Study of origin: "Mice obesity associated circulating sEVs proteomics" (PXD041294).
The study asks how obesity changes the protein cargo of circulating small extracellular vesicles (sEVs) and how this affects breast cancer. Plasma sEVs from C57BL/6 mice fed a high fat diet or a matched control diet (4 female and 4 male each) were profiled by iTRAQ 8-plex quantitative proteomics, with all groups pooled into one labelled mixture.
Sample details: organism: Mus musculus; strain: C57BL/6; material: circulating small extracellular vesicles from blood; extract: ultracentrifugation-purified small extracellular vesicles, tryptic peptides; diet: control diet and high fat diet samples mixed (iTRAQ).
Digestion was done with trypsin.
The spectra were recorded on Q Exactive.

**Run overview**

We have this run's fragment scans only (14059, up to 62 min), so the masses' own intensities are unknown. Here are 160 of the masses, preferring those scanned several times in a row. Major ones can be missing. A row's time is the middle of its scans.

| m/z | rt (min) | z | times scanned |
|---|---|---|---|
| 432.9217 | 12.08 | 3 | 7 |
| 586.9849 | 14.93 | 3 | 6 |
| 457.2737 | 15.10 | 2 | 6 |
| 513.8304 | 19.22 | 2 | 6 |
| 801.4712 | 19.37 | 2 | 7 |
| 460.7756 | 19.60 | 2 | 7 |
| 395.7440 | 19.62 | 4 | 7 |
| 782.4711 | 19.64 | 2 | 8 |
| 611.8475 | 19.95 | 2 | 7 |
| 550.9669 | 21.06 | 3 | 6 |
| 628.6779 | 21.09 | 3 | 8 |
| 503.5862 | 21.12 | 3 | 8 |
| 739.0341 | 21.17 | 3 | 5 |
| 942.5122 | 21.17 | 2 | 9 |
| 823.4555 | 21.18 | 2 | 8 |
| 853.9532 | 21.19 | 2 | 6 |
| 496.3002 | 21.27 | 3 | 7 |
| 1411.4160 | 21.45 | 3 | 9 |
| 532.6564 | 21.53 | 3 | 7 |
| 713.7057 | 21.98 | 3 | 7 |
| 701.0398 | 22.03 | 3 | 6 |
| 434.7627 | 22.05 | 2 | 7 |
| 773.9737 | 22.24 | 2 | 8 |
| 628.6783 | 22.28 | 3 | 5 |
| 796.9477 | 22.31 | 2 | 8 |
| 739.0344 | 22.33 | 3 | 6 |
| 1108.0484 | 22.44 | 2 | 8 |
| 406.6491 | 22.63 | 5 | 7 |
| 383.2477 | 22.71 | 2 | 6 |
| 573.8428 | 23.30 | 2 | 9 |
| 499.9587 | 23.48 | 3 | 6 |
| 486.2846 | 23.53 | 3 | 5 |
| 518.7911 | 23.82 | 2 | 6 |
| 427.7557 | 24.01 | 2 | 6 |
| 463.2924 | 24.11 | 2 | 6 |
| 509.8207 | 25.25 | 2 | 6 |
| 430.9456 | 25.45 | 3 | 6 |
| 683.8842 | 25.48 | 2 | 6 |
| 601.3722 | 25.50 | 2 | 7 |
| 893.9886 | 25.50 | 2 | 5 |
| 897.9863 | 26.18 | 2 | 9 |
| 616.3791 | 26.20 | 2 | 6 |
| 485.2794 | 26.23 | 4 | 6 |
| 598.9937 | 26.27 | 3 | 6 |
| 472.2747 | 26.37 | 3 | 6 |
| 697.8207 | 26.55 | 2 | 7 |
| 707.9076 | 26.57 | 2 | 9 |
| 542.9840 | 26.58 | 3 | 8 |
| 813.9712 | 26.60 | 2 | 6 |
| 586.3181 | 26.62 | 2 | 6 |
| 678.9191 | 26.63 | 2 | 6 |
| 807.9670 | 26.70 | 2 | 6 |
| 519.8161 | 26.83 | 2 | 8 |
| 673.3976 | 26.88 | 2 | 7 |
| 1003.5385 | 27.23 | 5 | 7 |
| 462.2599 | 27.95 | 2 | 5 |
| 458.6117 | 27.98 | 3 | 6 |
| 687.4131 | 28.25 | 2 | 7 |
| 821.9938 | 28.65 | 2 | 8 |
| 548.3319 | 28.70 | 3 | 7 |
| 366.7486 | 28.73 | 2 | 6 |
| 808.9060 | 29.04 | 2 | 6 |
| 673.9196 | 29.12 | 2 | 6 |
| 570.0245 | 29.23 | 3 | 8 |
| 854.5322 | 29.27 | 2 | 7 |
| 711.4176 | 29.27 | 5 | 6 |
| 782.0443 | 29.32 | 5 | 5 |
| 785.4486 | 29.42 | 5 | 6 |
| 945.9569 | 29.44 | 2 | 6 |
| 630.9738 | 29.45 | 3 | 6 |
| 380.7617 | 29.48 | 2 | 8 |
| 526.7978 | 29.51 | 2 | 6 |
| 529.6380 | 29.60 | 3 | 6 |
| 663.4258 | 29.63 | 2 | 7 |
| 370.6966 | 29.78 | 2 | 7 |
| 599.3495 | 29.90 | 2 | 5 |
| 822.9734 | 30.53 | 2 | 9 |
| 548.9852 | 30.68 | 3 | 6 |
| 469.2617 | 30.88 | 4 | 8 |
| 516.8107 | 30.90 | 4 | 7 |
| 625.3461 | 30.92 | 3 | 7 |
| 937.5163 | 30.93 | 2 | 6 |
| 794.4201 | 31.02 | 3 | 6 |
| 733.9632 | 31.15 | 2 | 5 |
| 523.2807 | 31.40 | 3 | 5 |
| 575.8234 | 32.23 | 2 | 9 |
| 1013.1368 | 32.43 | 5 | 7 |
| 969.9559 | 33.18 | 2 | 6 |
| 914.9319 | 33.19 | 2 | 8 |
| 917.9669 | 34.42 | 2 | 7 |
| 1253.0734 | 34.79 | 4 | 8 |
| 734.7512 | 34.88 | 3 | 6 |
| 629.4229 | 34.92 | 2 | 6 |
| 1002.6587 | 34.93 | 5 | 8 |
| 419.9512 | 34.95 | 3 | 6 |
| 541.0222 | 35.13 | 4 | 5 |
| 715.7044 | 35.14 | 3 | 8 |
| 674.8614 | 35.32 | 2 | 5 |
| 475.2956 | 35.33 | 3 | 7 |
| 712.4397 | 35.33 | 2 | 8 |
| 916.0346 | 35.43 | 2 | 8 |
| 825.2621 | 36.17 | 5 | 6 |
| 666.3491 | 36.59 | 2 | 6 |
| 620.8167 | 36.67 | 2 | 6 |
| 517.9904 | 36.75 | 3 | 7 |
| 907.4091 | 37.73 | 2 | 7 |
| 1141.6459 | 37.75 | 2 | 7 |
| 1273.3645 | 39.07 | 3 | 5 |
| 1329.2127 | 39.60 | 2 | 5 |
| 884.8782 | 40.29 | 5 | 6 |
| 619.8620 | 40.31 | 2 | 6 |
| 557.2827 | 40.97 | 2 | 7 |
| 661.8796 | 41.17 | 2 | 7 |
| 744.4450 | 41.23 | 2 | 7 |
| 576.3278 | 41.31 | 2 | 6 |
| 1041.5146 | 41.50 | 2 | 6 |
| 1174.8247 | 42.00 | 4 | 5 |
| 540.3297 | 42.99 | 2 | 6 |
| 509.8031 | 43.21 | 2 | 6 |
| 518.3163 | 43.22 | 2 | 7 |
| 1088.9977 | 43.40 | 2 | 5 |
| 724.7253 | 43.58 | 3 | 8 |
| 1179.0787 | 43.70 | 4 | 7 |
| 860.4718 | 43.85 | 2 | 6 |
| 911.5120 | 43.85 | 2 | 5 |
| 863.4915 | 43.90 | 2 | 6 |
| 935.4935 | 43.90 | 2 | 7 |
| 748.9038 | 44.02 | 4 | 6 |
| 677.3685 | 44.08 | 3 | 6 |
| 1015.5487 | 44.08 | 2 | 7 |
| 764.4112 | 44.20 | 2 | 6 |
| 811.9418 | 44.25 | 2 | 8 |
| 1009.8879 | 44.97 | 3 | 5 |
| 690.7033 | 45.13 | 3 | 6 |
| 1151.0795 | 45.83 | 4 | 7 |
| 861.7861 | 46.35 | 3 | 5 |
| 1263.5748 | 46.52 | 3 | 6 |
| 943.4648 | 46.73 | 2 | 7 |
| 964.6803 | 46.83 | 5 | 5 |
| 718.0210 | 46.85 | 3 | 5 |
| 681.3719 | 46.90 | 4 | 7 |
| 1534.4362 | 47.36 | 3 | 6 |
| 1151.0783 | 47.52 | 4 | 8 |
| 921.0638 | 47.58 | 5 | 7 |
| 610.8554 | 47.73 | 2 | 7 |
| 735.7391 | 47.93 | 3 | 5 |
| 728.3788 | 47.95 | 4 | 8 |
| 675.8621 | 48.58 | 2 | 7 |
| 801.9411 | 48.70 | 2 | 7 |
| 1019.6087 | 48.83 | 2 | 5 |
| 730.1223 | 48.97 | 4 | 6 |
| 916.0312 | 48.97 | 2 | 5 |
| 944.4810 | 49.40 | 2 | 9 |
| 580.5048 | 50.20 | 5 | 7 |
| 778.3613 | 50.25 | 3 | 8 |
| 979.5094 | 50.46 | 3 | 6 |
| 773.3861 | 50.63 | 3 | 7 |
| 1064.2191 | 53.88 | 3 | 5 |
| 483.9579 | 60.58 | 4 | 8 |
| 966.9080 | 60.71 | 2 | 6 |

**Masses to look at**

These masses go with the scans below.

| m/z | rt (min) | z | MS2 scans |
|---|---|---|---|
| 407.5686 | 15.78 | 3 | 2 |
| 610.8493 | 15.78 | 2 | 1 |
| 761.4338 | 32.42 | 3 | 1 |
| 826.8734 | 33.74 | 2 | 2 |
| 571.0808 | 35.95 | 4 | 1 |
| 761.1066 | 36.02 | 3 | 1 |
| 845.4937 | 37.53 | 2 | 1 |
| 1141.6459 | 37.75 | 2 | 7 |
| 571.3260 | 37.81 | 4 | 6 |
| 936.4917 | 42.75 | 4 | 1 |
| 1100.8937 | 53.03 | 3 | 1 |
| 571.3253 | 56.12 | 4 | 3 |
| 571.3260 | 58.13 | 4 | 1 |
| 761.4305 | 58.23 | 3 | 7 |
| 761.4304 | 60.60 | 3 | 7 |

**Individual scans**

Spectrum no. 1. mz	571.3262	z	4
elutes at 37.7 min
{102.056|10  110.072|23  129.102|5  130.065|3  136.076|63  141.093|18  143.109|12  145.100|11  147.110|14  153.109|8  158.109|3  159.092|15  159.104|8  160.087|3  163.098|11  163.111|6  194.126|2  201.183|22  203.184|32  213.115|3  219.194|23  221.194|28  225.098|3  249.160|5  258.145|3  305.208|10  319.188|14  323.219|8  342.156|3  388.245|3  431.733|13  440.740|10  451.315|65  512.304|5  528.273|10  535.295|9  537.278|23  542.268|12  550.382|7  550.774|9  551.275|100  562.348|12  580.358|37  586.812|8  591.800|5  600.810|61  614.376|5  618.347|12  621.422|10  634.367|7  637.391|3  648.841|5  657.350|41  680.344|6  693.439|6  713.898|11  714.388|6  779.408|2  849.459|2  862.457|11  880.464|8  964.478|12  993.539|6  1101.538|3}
Leading candidate: (+304.21)-TEVNTN(+0.98)HVLIYIEK(+304.21)
Confidence: probable
Lower-ranked matches: (+304.21)-TEVN(+0.98)TNHVLIYIEK(+304.21) (outside chance)
Same sequence; the site is what is uncertain.
Ion assignments, taking the likeliest candidate: E immonium at 102.056, H immonium at 110.072, Y immonium at 136.076, cleaved tag at 305.208, y1 at 451.315, b2 at 535.295, b7-18^2 at 542.268, b7^2 at 551.275, y2-18 at 562.348, y2 at 580.358, b8-18^2 at 591.800, b8^2 at 600.810, b3 at 634.367, b9-17^2 at 648.841, b9^2 at 657.350, y3 at 693.439, b10^2 at 713.898, b5 at 849.459, b6 at 964.478, b7 at 1101.538

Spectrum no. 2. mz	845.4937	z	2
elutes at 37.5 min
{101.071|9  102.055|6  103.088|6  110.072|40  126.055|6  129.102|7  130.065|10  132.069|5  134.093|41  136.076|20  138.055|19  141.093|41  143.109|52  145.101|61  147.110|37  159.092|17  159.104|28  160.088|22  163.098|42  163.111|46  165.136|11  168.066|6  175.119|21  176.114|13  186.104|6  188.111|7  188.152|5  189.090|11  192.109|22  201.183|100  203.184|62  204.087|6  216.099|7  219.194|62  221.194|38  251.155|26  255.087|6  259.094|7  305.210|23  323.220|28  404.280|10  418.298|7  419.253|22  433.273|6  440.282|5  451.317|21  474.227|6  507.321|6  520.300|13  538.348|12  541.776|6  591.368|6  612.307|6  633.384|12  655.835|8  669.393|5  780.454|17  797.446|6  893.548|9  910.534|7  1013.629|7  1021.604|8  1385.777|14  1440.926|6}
Leading candidate: (+304.21)-NTLFLQMSK(+304.21)
Confidence: probable
Ion assignments: Q immonium at 101.071, cleaved tag at 305.210, b1 at 419.253, y1 at 451.317, b2 at 520.300, y2 at 538.348, b3 at 633.384, y3 at 669.393, b4 at 780.454, y4 at 797.446, b5 at 893.548, y5 at 910.534, b6 at 1021.604

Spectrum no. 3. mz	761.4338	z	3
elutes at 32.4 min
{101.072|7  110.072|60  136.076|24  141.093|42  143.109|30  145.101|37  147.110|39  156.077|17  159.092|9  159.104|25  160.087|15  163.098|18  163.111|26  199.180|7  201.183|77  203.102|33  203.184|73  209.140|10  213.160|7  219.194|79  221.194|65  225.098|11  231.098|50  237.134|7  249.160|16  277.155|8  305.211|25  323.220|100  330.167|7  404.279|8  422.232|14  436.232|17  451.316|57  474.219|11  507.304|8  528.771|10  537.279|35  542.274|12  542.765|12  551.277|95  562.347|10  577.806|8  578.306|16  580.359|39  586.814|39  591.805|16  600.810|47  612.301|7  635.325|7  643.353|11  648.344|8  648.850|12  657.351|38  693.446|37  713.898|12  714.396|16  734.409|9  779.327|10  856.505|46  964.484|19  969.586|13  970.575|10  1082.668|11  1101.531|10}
The same neutral mass as scan 1, in a different charge state, but 5 min earlier. Recurring here: scan 1's b6, b7^2, b8^2, b9^2, b10^2, y1, y2 and y3.
Leading candidate: (+304.21)-TEVNTN(+0.98)HVLIYIEK(+304.21)
Confidence: uncertain
Lower-ranked matches: (+304.21)-TEVN(+0.98)TNHVLIYIEK(+304.21) (uncertain)
Same sequence; the site is what is uncertain.
Ion assignments, taking the likeliest candidate: H immonium at 110.072, Y immonium at 136.076, cleaved tag at 305.211, y1 at 451.316, a2 at 507.304, b7-18^2 at 542.274, b7-17^2 at 542.765, b7^2 at 551.277, y2-18 at 562.347, y2 at 580.359, b8-18^2 at 591.805, b8^2 at 600.810, b9-18^2 at 648.344, b9-18^2 iso1 at 648.850, b9^2 at 657.351, y3 at 693.446, b10^2 at 713.898, b10^2 iso1 at 714.396, y4 at 856.505, b6 at 964.484, y5 at 969.586, y6 at 1082.668

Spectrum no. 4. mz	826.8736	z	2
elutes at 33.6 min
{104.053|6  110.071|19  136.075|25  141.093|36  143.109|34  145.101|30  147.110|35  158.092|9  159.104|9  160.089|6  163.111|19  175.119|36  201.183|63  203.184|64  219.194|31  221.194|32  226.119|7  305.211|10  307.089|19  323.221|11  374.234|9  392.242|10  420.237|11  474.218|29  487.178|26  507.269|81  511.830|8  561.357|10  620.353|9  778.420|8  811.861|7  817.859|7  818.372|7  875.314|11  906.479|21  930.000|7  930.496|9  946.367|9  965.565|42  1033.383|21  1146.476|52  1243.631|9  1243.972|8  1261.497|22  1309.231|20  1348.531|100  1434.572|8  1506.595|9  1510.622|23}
Leading candidate: [+304.2054]-SDISAQMEYC[+45.9877]R
Confidence: probable
Ion assignments: M immonium at 104.053, Y immonium at 136.075, y1-17 at 158.092, y1 at 175.119, cleaved tag at 305.211, y2-17 at 307.089, b1 at 392.242, y3 at 487.178, b2 at 507.269, b3 at 620.353, b5 at 778.420, prec-18^2 at 817.859, y6 at 875.314, b6 at 906.479, y7 at 946.367, y8 at 1033.383, y9 at 1146.476, y10 at 1261.497

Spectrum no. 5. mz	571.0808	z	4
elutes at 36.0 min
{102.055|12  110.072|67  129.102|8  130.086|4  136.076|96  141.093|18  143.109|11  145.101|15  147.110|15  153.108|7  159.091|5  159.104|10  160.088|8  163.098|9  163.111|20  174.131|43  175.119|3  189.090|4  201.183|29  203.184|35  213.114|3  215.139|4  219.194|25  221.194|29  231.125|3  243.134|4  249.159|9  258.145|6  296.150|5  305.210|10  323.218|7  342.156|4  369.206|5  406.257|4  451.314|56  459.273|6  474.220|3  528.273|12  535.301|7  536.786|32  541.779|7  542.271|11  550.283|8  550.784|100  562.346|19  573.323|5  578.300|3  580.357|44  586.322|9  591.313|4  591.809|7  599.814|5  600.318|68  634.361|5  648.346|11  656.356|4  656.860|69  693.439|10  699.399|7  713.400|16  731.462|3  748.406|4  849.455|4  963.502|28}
Against scan 1, the neutral mass is about 0.98 Da lighter. The peaks in common include scan 1's b2, b3, b5, y1, y2 and y3. Shifted by that mass, divided by the ion's charge: scan 1's b6 to 963.502, b7^2 to 550.784, b8^2 to 600.318, b9^2 to 656.860, b10^2 to 713.400.
Leading candidate: (+304.21)-TEVNTNHVLIYIEK(+304.21)
Confidence: secure
Ion assignments: E immonium at 102.055, H immonium at 110.072, Y immonium at 136.076, internal IE-28 at 215.139, internal IE at 243.134, cleaved tag at 305.210, b1 at 406.257, y1 at 451.314, b2 at 535.301, b7-18^2 at 541.779, b7-17^2 at 542.271, b7^2 at 550.784, y2-18 at 562.346, y2 at 580.357, b8-18^2 at 591.313, b8-17^2 at 591.809, b8^2 at 600.318, b3 at 634.361, b9-17^2 at 648.346, b9^2 at 656.860, y3 at 693.439, b10^2 at 713.400, b4 at 748.406, b5 at 849.455, b6 at 963.502

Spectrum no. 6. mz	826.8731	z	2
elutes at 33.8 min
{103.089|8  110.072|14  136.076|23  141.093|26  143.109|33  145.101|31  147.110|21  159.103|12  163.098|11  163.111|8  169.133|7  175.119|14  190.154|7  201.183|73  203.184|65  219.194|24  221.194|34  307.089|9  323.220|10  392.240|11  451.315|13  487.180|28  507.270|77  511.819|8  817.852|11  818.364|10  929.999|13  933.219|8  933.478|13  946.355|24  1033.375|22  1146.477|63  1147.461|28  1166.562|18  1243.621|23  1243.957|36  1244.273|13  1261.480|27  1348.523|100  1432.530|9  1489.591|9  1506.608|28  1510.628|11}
Same precursor as scan 4 and at about the same time. Shared peaks include that scan's b1, b2, y1, y3, y7, y8, y9 and y10.
Leading candidate: [+304.2054]-SDISAQMEYC[+45.9877]R
Confidence: favoured
Ion assignments: Y immonium at 136.076, y1 at 175.119, y2-17 at 307.089, b1 at 392.240, y3 at 487.180, b2 at 507.270, prec-18^2 at 817.852, prec-17^2 at 818.364, y7 at 946.355, y8 at 1033.375, y9 at 1146.477, b8 at 1166.562, y10 at 1261.480

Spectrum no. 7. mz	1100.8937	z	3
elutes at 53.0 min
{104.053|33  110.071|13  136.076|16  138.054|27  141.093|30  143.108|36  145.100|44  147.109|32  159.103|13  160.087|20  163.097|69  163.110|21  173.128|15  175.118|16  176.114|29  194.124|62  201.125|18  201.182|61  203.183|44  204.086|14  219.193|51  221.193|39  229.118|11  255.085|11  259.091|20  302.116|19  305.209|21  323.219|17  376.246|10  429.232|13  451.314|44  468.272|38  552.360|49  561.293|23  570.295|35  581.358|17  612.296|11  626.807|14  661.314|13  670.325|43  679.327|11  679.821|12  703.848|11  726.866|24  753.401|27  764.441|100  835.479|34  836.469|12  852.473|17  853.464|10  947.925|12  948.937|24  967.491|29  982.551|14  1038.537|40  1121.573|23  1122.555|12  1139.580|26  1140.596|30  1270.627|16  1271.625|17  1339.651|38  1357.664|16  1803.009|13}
Leading candidate: (+304.21)-YLGDVDATMSILDISMMTGFAPDTK(+304.21)
Confidence: secure
Ion assignments: M immonium at 104.053, Y immonium at 136.076, cleaved tag at 305.209, internal SILD at 429.232, y1 at 451.314, b1 at 468.272, y2 at 552.360, b2 at 581.358, b4 at 753.401, y4 at 764.441, y5 at 835.479, b5 at 852.473, b6 at 967.491, y6 at 982.551, b7 at 1038.537, b8-18 at 1121.573, b8 at 1139.580, y8 at 1140.596, b9 at 1270.627, b9 iso1 at 1271.625, b10-18 at 1339.651, b10 at 1357.664

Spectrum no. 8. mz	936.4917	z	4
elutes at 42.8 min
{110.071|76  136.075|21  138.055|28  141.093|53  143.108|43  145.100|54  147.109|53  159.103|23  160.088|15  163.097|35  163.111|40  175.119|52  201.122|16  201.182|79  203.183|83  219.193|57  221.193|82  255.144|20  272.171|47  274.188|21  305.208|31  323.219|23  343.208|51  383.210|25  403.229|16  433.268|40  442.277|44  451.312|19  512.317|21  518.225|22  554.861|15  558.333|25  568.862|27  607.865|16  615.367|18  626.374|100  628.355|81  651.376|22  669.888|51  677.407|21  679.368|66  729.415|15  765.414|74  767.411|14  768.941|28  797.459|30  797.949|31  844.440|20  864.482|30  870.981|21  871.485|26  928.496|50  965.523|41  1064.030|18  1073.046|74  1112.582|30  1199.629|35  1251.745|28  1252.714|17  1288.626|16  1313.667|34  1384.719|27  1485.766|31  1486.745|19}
Leading candidate: (+304.21)-QK(+304.21)TGLDSPTGFDSSDITANSFTVHWVAPR
Confidence: secure
Ion assignments: H immonium at 110.071, y1 at 175.119, internal TV at 201.122, y2-17 at 255.144, y2 at 272.171, y3 at 343.208, y6^2 at 383.210, b1 at 433.268, y4 at 442.277, b4^2 at 512.317, internal PTGFD at 518.225, b5^2 at 568.862, b6^2 at 626.374, y5 at 628.355, b7^2 at 669.888, y6 at 765.414, b9^2 at 768.941, b10^2 at 797.459, y7 at 864.482, b11^2 at 870.981, b11^2 iso1 at 871.485, b12^2 at 928.496, y8 at 965.523, b15-18^2 at 1064.030, b15^2 at 1073.046, y9 at 1112.582, y10 at 1199.629, b6 at 1251.745, y11 at 1313.667, y12 at 1384.719, y13 at 1485.766

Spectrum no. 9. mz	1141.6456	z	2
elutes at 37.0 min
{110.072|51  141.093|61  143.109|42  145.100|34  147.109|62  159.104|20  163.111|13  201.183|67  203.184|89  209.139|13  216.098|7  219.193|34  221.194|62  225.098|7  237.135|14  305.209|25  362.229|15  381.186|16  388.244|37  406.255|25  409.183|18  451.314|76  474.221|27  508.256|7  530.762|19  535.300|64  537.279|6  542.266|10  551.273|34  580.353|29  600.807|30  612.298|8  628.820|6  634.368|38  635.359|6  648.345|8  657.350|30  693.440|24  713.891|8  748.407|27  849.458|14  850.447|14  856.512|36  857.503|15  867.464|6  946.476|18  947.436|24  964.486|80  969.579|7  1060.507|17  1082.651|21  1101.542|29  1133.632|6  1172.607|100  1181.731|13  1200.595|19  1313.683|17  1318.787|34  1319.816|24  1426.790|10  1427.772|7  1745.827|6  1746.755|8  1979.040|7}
The same neutral mass as scan 1, at another charge. Recurring here: scan 1's b7, b7^2, b8^2, b9^2, b10^2, y1, y2 and y3.
Leading candidate: (+304.21)-TEVNTN(+0.98)HVLIYIEK(+304.21)
Confidence: secure
Ion assignments: H immonium at 110.072, internal HV-28 at 209.139, internal NT at 216.098, internal HV at 237.135, cleaved tag at 305.209, b1 at 406.255, y1 at 451.314, b2 at 535.300, b7-18^2 at 542.266, b7^2 at 551.273, y2 at 580.353, b8^2 at 600.807, b3 at 634.368, b9-18^2 at 648.345, b9^2 at 657.350, y3 at 693.440, b10^2 at 713.891, b4 at 748.407, b5 at 849.458, y4 at 856.512, b6-18 at 946.476, b6 at 964.486, y5 at 969.579, y6 at 1082.651, b7 at 1101.542, a8 at 1172.607, y7 at 1181.731, b8 at 1200.595, b9 at 1313.683, y8 at 1318.787, b10 at 1426.790

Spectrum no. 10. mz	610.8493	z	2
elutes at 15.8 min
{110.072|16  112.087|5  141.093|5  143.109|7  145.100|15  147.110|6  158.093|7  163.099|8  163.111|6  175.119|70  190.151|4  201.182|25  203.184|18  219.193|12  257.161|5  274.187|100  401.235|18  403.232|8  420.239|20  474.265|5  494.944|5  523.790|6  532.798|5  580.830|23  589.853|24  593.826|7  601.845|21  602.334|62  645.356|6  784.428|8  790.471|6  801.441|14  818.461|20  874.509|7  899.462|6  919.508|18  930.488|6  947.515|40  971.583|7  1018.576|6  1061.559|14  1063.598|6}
Leading candidate: (+304.21)-DRLEEVR
Confidence: probable
Ion assignments: R-17 immonium at 112.087, y1-17 at 158.093, y1 at 175.119, y2-17 at 257.161, y2 at 274.187, y6^2 at 401.235, y3 at 403.232, b1 at 420.239, b5^2 at 474.265, b6^2 at 523.790, prec-18^2 at 601.845, prec-17^2 at 602.334, y5 at 645.356, y6-17 at 784.428, a4 at 790.471, b4-17 at 801.441, b4 at 818.461, b5-17 at 930.488, b5 at 947.515

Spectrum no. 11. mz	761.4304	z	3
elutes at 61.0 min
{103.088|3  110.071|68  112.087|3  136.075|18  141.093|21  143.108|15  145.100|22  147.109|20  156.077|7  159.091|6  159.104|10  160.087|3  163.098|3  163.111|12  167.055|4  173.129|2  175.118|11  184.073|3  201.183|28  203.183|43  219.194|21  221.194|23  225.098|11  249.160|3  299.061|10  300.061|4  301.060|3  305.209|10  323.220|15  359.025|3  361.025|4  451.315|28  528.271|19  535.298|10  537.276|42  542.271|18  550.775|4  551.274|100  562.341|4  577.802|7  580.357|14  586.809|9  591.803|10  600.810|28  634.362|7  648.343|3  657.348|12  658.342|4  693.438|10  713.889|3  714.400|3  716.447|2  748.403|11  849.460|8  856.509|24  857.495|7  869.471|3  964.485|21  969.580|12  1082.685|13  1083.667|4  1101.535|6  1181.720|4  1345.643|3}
The same neutral mass as scan 1, at another charge, but 23 min later. Shared peaks include that scan's b7, b7^2, b8^2, b9^2, b10^2, y1, y2 and y3.
Leading candidate: (+304.21)-TEVNTN(+0.98)HVLIYIEK(+304.21)
Confidence: secure
Ion assignments: H immonium at 110.071, Y immonium at 136.075, cleaved tag at 305.209, y1 at 451.315, b2 at 535.298, b7-18^2 at 542.271, b7^2 at 551.274, y2-18 at 562.341, y2 at 580.357, b8-18^2 at 591.803, b8^2 at 600.810, b3 at 634.362, b9-18^2 at 648.343, b9^2 at 657.348, y3 at 693.438, b10^2 at 713.889, b4 at 748.403, b5 at 849.460, y4 at 856.509, b6 at 964.485, y5 at 969.580, y6 at 1082.685, b7 at 1101.535, y7 at 1181.720

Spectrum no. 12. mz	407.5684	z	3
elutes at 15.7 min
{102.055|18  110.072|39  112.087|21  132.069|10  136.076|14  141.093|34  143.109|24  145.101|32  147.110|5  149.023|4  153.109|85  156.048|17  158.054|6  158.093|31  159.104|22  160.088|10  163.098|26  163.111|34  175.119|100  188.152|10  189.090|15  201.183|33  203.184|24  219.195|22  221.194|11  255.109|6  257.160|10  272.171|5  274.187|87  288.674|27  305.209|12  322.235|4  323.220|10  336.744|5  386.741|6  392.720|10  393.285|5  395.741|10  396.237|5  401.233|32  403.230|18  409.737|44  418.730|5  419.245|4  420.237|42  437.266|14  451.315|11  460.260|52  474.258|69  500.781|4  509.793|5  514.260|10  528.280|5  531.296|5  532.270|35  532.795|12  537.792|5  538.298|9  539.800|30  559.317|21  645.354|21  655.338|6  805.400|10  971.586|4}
The same neutral mass as scan 10, at another charge and at about the same time. Recurring here: that scan's b1, b5^2, y1, y2, y3, y5 and y6^2.
Leading candidate: (+304.21)-DRLEEVR
Confidence: secure
Ion assignments: E immonium at 102.055, R-17 immonium at 112.087, y1-17 at 158.093, y1 at 175.119, y2-17 at 257.160, y2 at 274.187, b2^2 at 288.674, y6-17^2 at 392.720, y6^2 at 401.233, y3 at 403.230, b4^2 at 409.737, b1 at 420.237, b5^2 at 474.258, y4-18 at 514.260, internal RLEE at 528.280, y4 at 532.270, b2-17 at 559.317, y5 at 645.354

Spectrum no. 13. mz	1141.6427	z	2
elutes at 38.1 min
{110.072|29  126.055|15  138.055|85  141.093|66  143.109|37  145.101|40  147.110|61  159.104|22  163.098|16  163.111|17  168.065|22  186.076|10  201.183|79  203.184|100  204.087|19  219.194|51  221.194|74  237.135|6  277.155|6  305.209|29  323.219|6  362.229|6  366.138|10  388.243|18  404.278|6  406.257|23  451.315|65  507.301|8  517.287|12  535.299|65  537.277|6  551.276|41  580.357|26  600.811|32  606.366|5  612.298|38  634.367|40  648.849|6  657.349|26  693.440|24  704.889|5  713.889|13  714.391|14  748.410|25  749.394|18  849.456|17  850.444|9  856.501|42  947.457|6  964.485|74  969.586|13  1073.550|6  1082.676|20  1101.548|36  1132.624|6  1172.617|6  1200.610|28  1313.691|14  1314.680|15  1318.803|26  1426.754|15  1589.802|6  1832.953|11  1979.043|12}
Same neutral mass as scan 11, in a different charge state, but 23 min earlier. Shared peaks include that scan's b9^2, b10^2, y1, y2, y3, y4, y5 and y6.
Leading candidate: (+304.21)-TEVNTN(+0.98)HVLIYIEK(+304.21)
Confidence: probable
Lower-ranked matches: (+304.21)-TEVN(+0.98)TNHVLIYIEK(+304.21) (outside chance)
Same sequence; the site is what is uncertain.
Ion assignments, taking the likeliest candidate: H immonium at 110.072, internal HV at 237.135, internal IY at 277.155, cleaved tag at 305.209, b1 at 406.257, y1 at 451.315, a2 at 507.301, b2-18 at 517.287, b2 at 535.299, b7^2 at 551.276, y2 at 580.357, b8^2 at 600.811, a3 at 606.366, b3 at 634.367, b9^2 at 657.349, y3 at 693.440, b10-18^2 at 704.889, b10^2 at 713.889, b10^2 iso1 at 714.391, b4 at 748.410, b5 at 849.456, y4 at 856.501, b6-17 at 947.457, b6 at 964.485, y5 at 969.586, a7 at 1073.550, y6 at 1082.676, b7 at 1101.548, prec-18^2 at 1132.624, a8 at 1172.617, b8 at 1200.610, b9 at 1313.691, y8 at 1318.803

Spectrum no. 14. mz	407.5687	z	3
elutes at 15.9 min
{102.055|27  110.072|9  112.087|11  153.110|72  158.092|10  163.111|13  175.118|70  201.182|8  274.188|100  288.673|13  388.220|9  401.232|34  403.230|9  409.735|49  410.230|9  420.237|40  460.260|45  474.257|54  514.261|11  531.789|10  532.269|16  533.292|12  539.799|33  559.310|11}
The same neutral mass as scan 10, at another charge and at about the same time. Shared peaks include that scan's b1, b5^2, y1, y2, y3 and y6^2.
Leading candidate: (+304.21)-DRLEEVR
Confidence: secure
Ion assignments: E immonium at 102.055, R-17 immonium at 112.087, y1-17 at 158.092, y1 at 175.118, y2 at 274.188, b2^2 at 288.673, y6^2 at 401.232, y3 at 403.230, b4^2 at 409.735, b1 at 420.237, b5^2 at 474.257, y4-18 at 514.261, y4 at 532.269, b2-17 at 559.310

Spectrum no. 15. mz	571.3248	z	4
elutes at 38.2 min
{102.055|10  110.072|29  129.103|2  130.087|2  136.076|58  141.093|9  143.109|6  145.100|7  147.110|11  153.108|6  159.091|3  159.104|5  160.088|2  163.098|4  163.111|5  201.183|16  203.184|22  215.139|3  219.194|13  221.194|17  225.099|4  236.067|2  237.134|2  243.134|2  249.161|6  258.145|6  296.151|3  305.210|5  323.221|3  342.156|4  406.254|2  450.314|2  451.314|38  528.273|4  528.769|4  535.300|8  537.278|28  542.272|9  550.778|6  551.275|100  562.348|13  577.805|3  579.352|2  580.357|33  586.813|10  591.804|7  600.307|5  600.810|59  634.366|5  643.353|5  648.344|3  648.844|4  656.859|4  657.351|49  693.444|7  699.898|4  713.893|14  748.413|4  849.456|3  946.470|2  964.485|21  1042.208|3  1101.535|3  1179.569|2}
The same neutral mass as scan 11, at another charge, but 23 min earlier. Recurring here: that scan's b7, b7^2, b8^2, b9^2, b10^2, y1, y2 and y3.
Leading candidate: (+304.21)-TEVNTN(+0.98)HVLIYIEK(+304.21)
Confidence: secure
Ion assignments: E immonium at 102.055, H immonium at 110.072, Y immonium at 136.076, internal IE-28 at 215.139, internal HV at 237.134, internal IE at 243.134, cleaved tag at 305.210, b1 at 406.254, y1 at 451.314, b2 at 535.300, b7-18^2 at 542.272, b7^2 at 551.275, y2-18 at 562.348, y2 at 580.357, b8-18^2 at 591.804, b8^2 at 600.810, b3 at 634.366, b9-18^2 at 648.344, b9-17^2 at 648.844, b9^2 at 657.351, y3 at 693.444, b10^2 at 713.893, b4 at 748.413, b5 at 849.456, b6-18 at 946.470, b6 at 964.485, b7 at 1101.535

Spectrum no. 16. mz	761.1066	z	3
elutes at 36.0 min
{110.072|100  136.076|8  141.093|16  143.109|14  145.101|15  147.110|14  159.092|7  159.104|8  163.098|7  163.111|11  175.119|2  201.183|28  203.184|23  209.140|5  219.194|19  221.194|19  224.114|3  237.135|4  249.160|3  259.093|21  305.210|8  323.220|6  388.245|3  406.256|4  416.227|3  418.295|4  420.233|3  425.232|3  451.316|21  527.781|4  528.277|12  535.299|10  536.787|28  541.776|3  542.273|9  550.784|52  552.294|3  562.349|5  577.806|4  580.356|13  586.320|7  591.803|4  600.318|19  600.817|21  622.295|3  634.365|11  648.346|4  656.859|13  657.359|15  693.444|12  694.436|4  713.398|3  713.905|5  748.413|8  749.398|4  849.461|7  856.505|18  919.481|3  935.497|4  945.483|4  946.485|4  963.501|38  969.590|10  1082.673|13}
Same neutral mass as scan 5, in a different charge state and at about the same time. Shared peaks include that scan's b6, b7^2, b8^2, b9^2, b10^2, y1, y2 and y3.
Leading candidate: (+304.21)-TEVNTNHVLIYIEK(+304.21)
Confidence: secure
Ion assignments: H immonium at 110.072, Y immonium at 136.076, internal HV-28 at 209.140, internal HV at 237.135, cleaved tag at 305.210, b1 at 406.256, y1 at 451.316, b2 at 535.299, b7-18^2 at 541.776, b7-17^2 at 542.273, b7^2 at 550.784, y2-18 at 562.349, y2 at 580.356, b8-17^2 at 591.803, b8^2 at 600.318, b8^2 iso1 at 600.817, b3 at 634.365, b9-17^2 at 648.346, b9^2 at 656.859, b9^2 iso1 at 657.359, y3 at 693.444, b10^2 at 713.398, b10^2 iso1 at 713.905, b4 at 748.413, b5 at 849.461, y4 at 856.505, b6-18 at 945.483, b6-17 at 946.485, b6 at 963.501, y5 at 969.590, y6 at 1082.673

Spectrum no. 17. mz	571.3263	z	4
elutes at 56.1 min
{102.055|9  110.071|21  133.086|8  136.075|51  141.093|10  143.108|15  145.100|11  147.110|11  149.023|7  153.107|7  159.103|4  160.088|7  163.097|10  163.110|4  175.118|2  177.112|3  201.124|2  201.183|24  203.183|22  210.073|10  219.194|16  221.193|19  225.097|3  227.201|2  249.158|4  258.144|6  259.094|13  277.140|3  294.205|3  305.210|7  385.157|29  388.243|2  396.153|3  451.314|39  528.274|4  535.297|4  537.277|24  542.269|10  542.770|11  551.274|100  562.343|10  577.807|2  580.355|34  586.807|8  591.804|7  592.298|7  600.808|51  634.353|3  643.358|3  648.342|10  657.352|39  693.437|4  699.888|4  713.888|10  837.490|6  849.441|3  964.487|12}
Same precursor as scan 1, but 18 min later. The peaks in common include scan 1's b6, b7^2, b8^2, b9^2, b10^2, y1, y2 and y3.
Leading candidate: (+304.21)-TEVNTN(+0.98)HVLIYIEK(+304.21)
Confidence: favoured
Lower-ranked matches: (+304.21)-TEVN(+0.98)TNHVLIYIEK(+304.21) (outside chance)
Same sequence; the site is what is uncertain.
Ion assignments, taking the likeliest candidate: E immonium at 102.055, H immonium at 110.071, Y immonium at 136.075, cleaved tag at 305.210, y1 at 451.314, b2 at 535.297, b7-18^2 at 542.269, b7-18^2 iso1 at 542.770, b7^2 at 551.274, y2-18 at 562.343, y2 at 580.355, b8-18^2 at 591.804, b8-17^2 at 592.298, b8^2 at 600.808, b9-18^2 at 648.342, b9^2 at 657.352, y3 at 693.437, b10^2 at 713.888, b6 at 964.487

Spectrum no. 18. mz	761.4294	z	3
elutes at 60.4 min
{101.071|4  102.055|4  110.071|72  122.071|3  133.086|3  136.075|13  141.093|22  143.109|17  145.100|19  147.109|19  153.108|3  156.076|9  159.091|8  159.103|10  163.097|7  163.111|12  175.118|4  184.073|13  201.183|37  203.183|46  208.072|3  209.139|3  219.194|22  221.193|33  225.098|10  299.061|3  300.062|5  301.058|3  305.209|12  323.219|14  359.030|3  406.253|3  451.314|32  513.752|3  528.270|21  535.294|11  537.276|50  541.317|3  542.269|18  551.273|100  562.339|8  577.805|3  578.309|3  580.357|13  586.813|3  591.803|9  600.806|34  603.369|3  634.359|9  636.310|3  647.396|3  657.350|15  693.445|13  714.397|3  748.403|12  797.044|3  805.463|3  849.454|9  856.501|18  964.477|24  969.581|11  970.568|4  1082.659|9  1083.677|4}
The same precursor as scan 11. The peaks in common include that scan's b7^2, b8^2, b9^2, y1, y2, y3, y4 and y5.
Leading candidate: (+304.21)-TEVNTN(+0.98)HVLIYIEK(+304.21)
Confidence: secure
Ion assignments: E immonium at 102.055, H immonium at 110.071, Y immonium at 136.075, cleaved tag at 305.209, b1 at 406.253, y1 at 451.314, b2 at 535.294, b7-18^2 at 542.269, b7^2 at 551.273, y2-18 at 562.339, y2 at 580.357, b8-18^2 at 591.803, b8^2 at 600.806, b3 at 634.359, b9^2 at 657.350, y3 at 693.445, b4 at 748.403, b5 at 849.454, y4 at 856.501, b6 at 964.477, y5 at 969.581, y6 at 1082.659

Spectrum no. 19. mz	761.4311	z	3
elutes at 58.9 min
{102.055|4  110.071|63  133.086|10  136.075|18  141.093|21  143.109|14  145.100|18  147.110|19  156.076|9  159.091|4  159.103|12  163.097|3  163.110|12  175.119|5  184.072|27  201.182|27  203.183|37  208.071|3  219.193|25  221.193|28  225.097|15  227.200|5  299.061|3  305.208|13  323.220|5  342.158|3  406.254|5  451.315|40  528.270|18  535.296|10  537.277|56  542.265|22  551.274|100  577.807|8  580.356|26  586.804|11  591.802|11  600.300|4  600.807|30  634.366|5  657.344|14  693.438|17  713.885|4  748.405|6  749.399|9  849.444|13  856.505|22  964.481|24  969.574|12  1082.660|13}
The same neutral mass as scan 13, at another charge, but 21 min later. Shared peaks include scan 13's b9^2, b10^2, y1, y2, y3, y4, y5 and y6.
Leading candidate: (+304.21)-TEVNTN(+0.98)HVLIYIEK(+304.21)
Confidence: probable
Lower-ranked matches: (+304.21)-TEVN(+0.98)TNHVLIYIEK(+304.21) (outside chance)
Same sequence; the site is what is uncertain.
Ion assignments, taking the likeliest candidate: E immonium at 102.055, H immonium at 110.071, Y immonium at 136.075, cleaved tag at 305.208, b1 at 406.254, y1 at 451.315, b2 at 535.296, b7-18^2 at 542.265, b7^2 at 551.274, y2 at 580.356, b8-18^2 at 591.802, b8^2 at 600.807, b3 at 634.366, b9^2 at 657.344, y3 at 693.438, b10^2 at 713.885, b4 at 748.405, b5 at 849.444, y4 at 856.505, b6 at 964.481, y5 at 969.574, y6 at 1082.660

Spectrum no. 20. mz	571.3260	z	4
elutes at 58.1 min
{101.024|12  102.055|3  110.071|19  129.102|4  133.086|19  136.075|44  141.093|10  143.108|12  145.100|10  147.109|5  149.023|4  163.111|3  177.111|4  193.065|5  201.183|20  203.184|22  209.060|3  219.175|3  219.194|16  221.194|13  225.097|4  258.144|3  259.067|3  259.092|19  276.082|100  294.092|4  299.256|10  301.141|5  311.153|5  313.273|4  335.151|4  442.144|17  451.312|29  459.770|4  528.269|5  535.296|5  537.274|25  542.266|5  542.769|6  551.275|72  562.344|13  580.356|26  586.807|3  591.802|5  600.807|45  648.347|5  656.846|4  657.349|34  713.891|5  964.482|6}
Same precursor as scan 1, but 20 min later. A modification may sit on another residue here, which would move the fragments between the two sites. The peaks in common include scan 1's b2, b6, b7^2, b8^2, b9^2, b10^2, y1 and y2.
Leading candidate: (+304.21)-TEVN(+0.98)TNHVLIYIEK(+304.21)
Confidence: uncertain
Lower-ranked matches: (+304.21)-TEVNTN(+0.98)HVLIYIEK(+304.21) (uncertain)
Same sequence; the site is what is uncertain.
Ion assignments, taking the likeliest candidate: E immonium at 102.055, H immonium at 110.071, Y immonium at 136.075, y1 at 451.312, b2 at 535.296, b7-18^2 at 542.266, b7-18^2 iso1 at 542.769, b7^2 at 551.275, y2-18 at 562.344, y2 at 580.356, b8-18^2 at 591.802, b8^2 at 600.807, b9-18^2 at 648.347, b9^2 at 657.349, b10^2 at 713.891, b6 at 964.482

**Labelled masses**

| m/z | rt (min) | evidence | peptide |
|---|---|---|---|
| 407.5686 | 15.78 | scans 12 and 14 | (+304.21)-DRLEEVR |
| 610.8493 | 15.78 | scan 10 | (+304.21)-DRLEEVR |
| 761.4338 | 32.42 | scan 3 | (+304.21)-TEVNTN(+0.98)HVLIYIEK(+304.21) (site uncertain) |
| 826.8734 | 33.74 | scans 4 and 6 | [+304.2054]-SDISAQMEYC[+45.9877]R |
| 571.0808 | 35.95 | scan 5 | (+304.21)-TEVNTNHVLIYIEK(+304.21) |
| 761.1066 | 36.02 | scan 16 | (+304.21)-TEVNTNHVLIYIEK(+304.21) |
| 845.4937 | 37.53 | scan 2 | (+304.21)-NTLFLQMSK(+304.21) |
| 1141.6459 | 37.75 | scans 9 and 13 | (+304.21)-TEVNTN(+0.98)HVLIYIEK(+304.21) |
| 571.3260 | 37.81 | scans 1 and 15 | (+304.21)-TEVNTN(+0.98)HVLIYIEK(+304.21) |
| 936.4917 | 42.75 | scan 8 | (+304.21)-QK(+304.21)TGLDSPTGFDSSDITANSFTVHWVAPR |
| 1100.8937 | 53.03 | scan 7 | (+304.21)-YLGDVDATMSILDISMMTGFAPDTK(+304.21) |
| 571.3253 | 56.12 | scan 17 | (+304.21)-TEVNTN(+0.98)HVLIYIEK(+304.21) (site uncertain) |
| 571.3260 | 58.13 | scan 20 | (+304.21)-TEVN(+0.98)TNHVLIYIEK(+304.21) (site uncertain) |
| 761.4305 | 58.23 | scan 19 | (+304.21)-TEVNTN(+0.98)HVLIYIEK(+304.21) (site uncertain) |
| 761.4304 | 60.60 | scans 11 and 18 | (+304.21)-TEVNTN(+0.98)HVLIYIEK(+304.21) |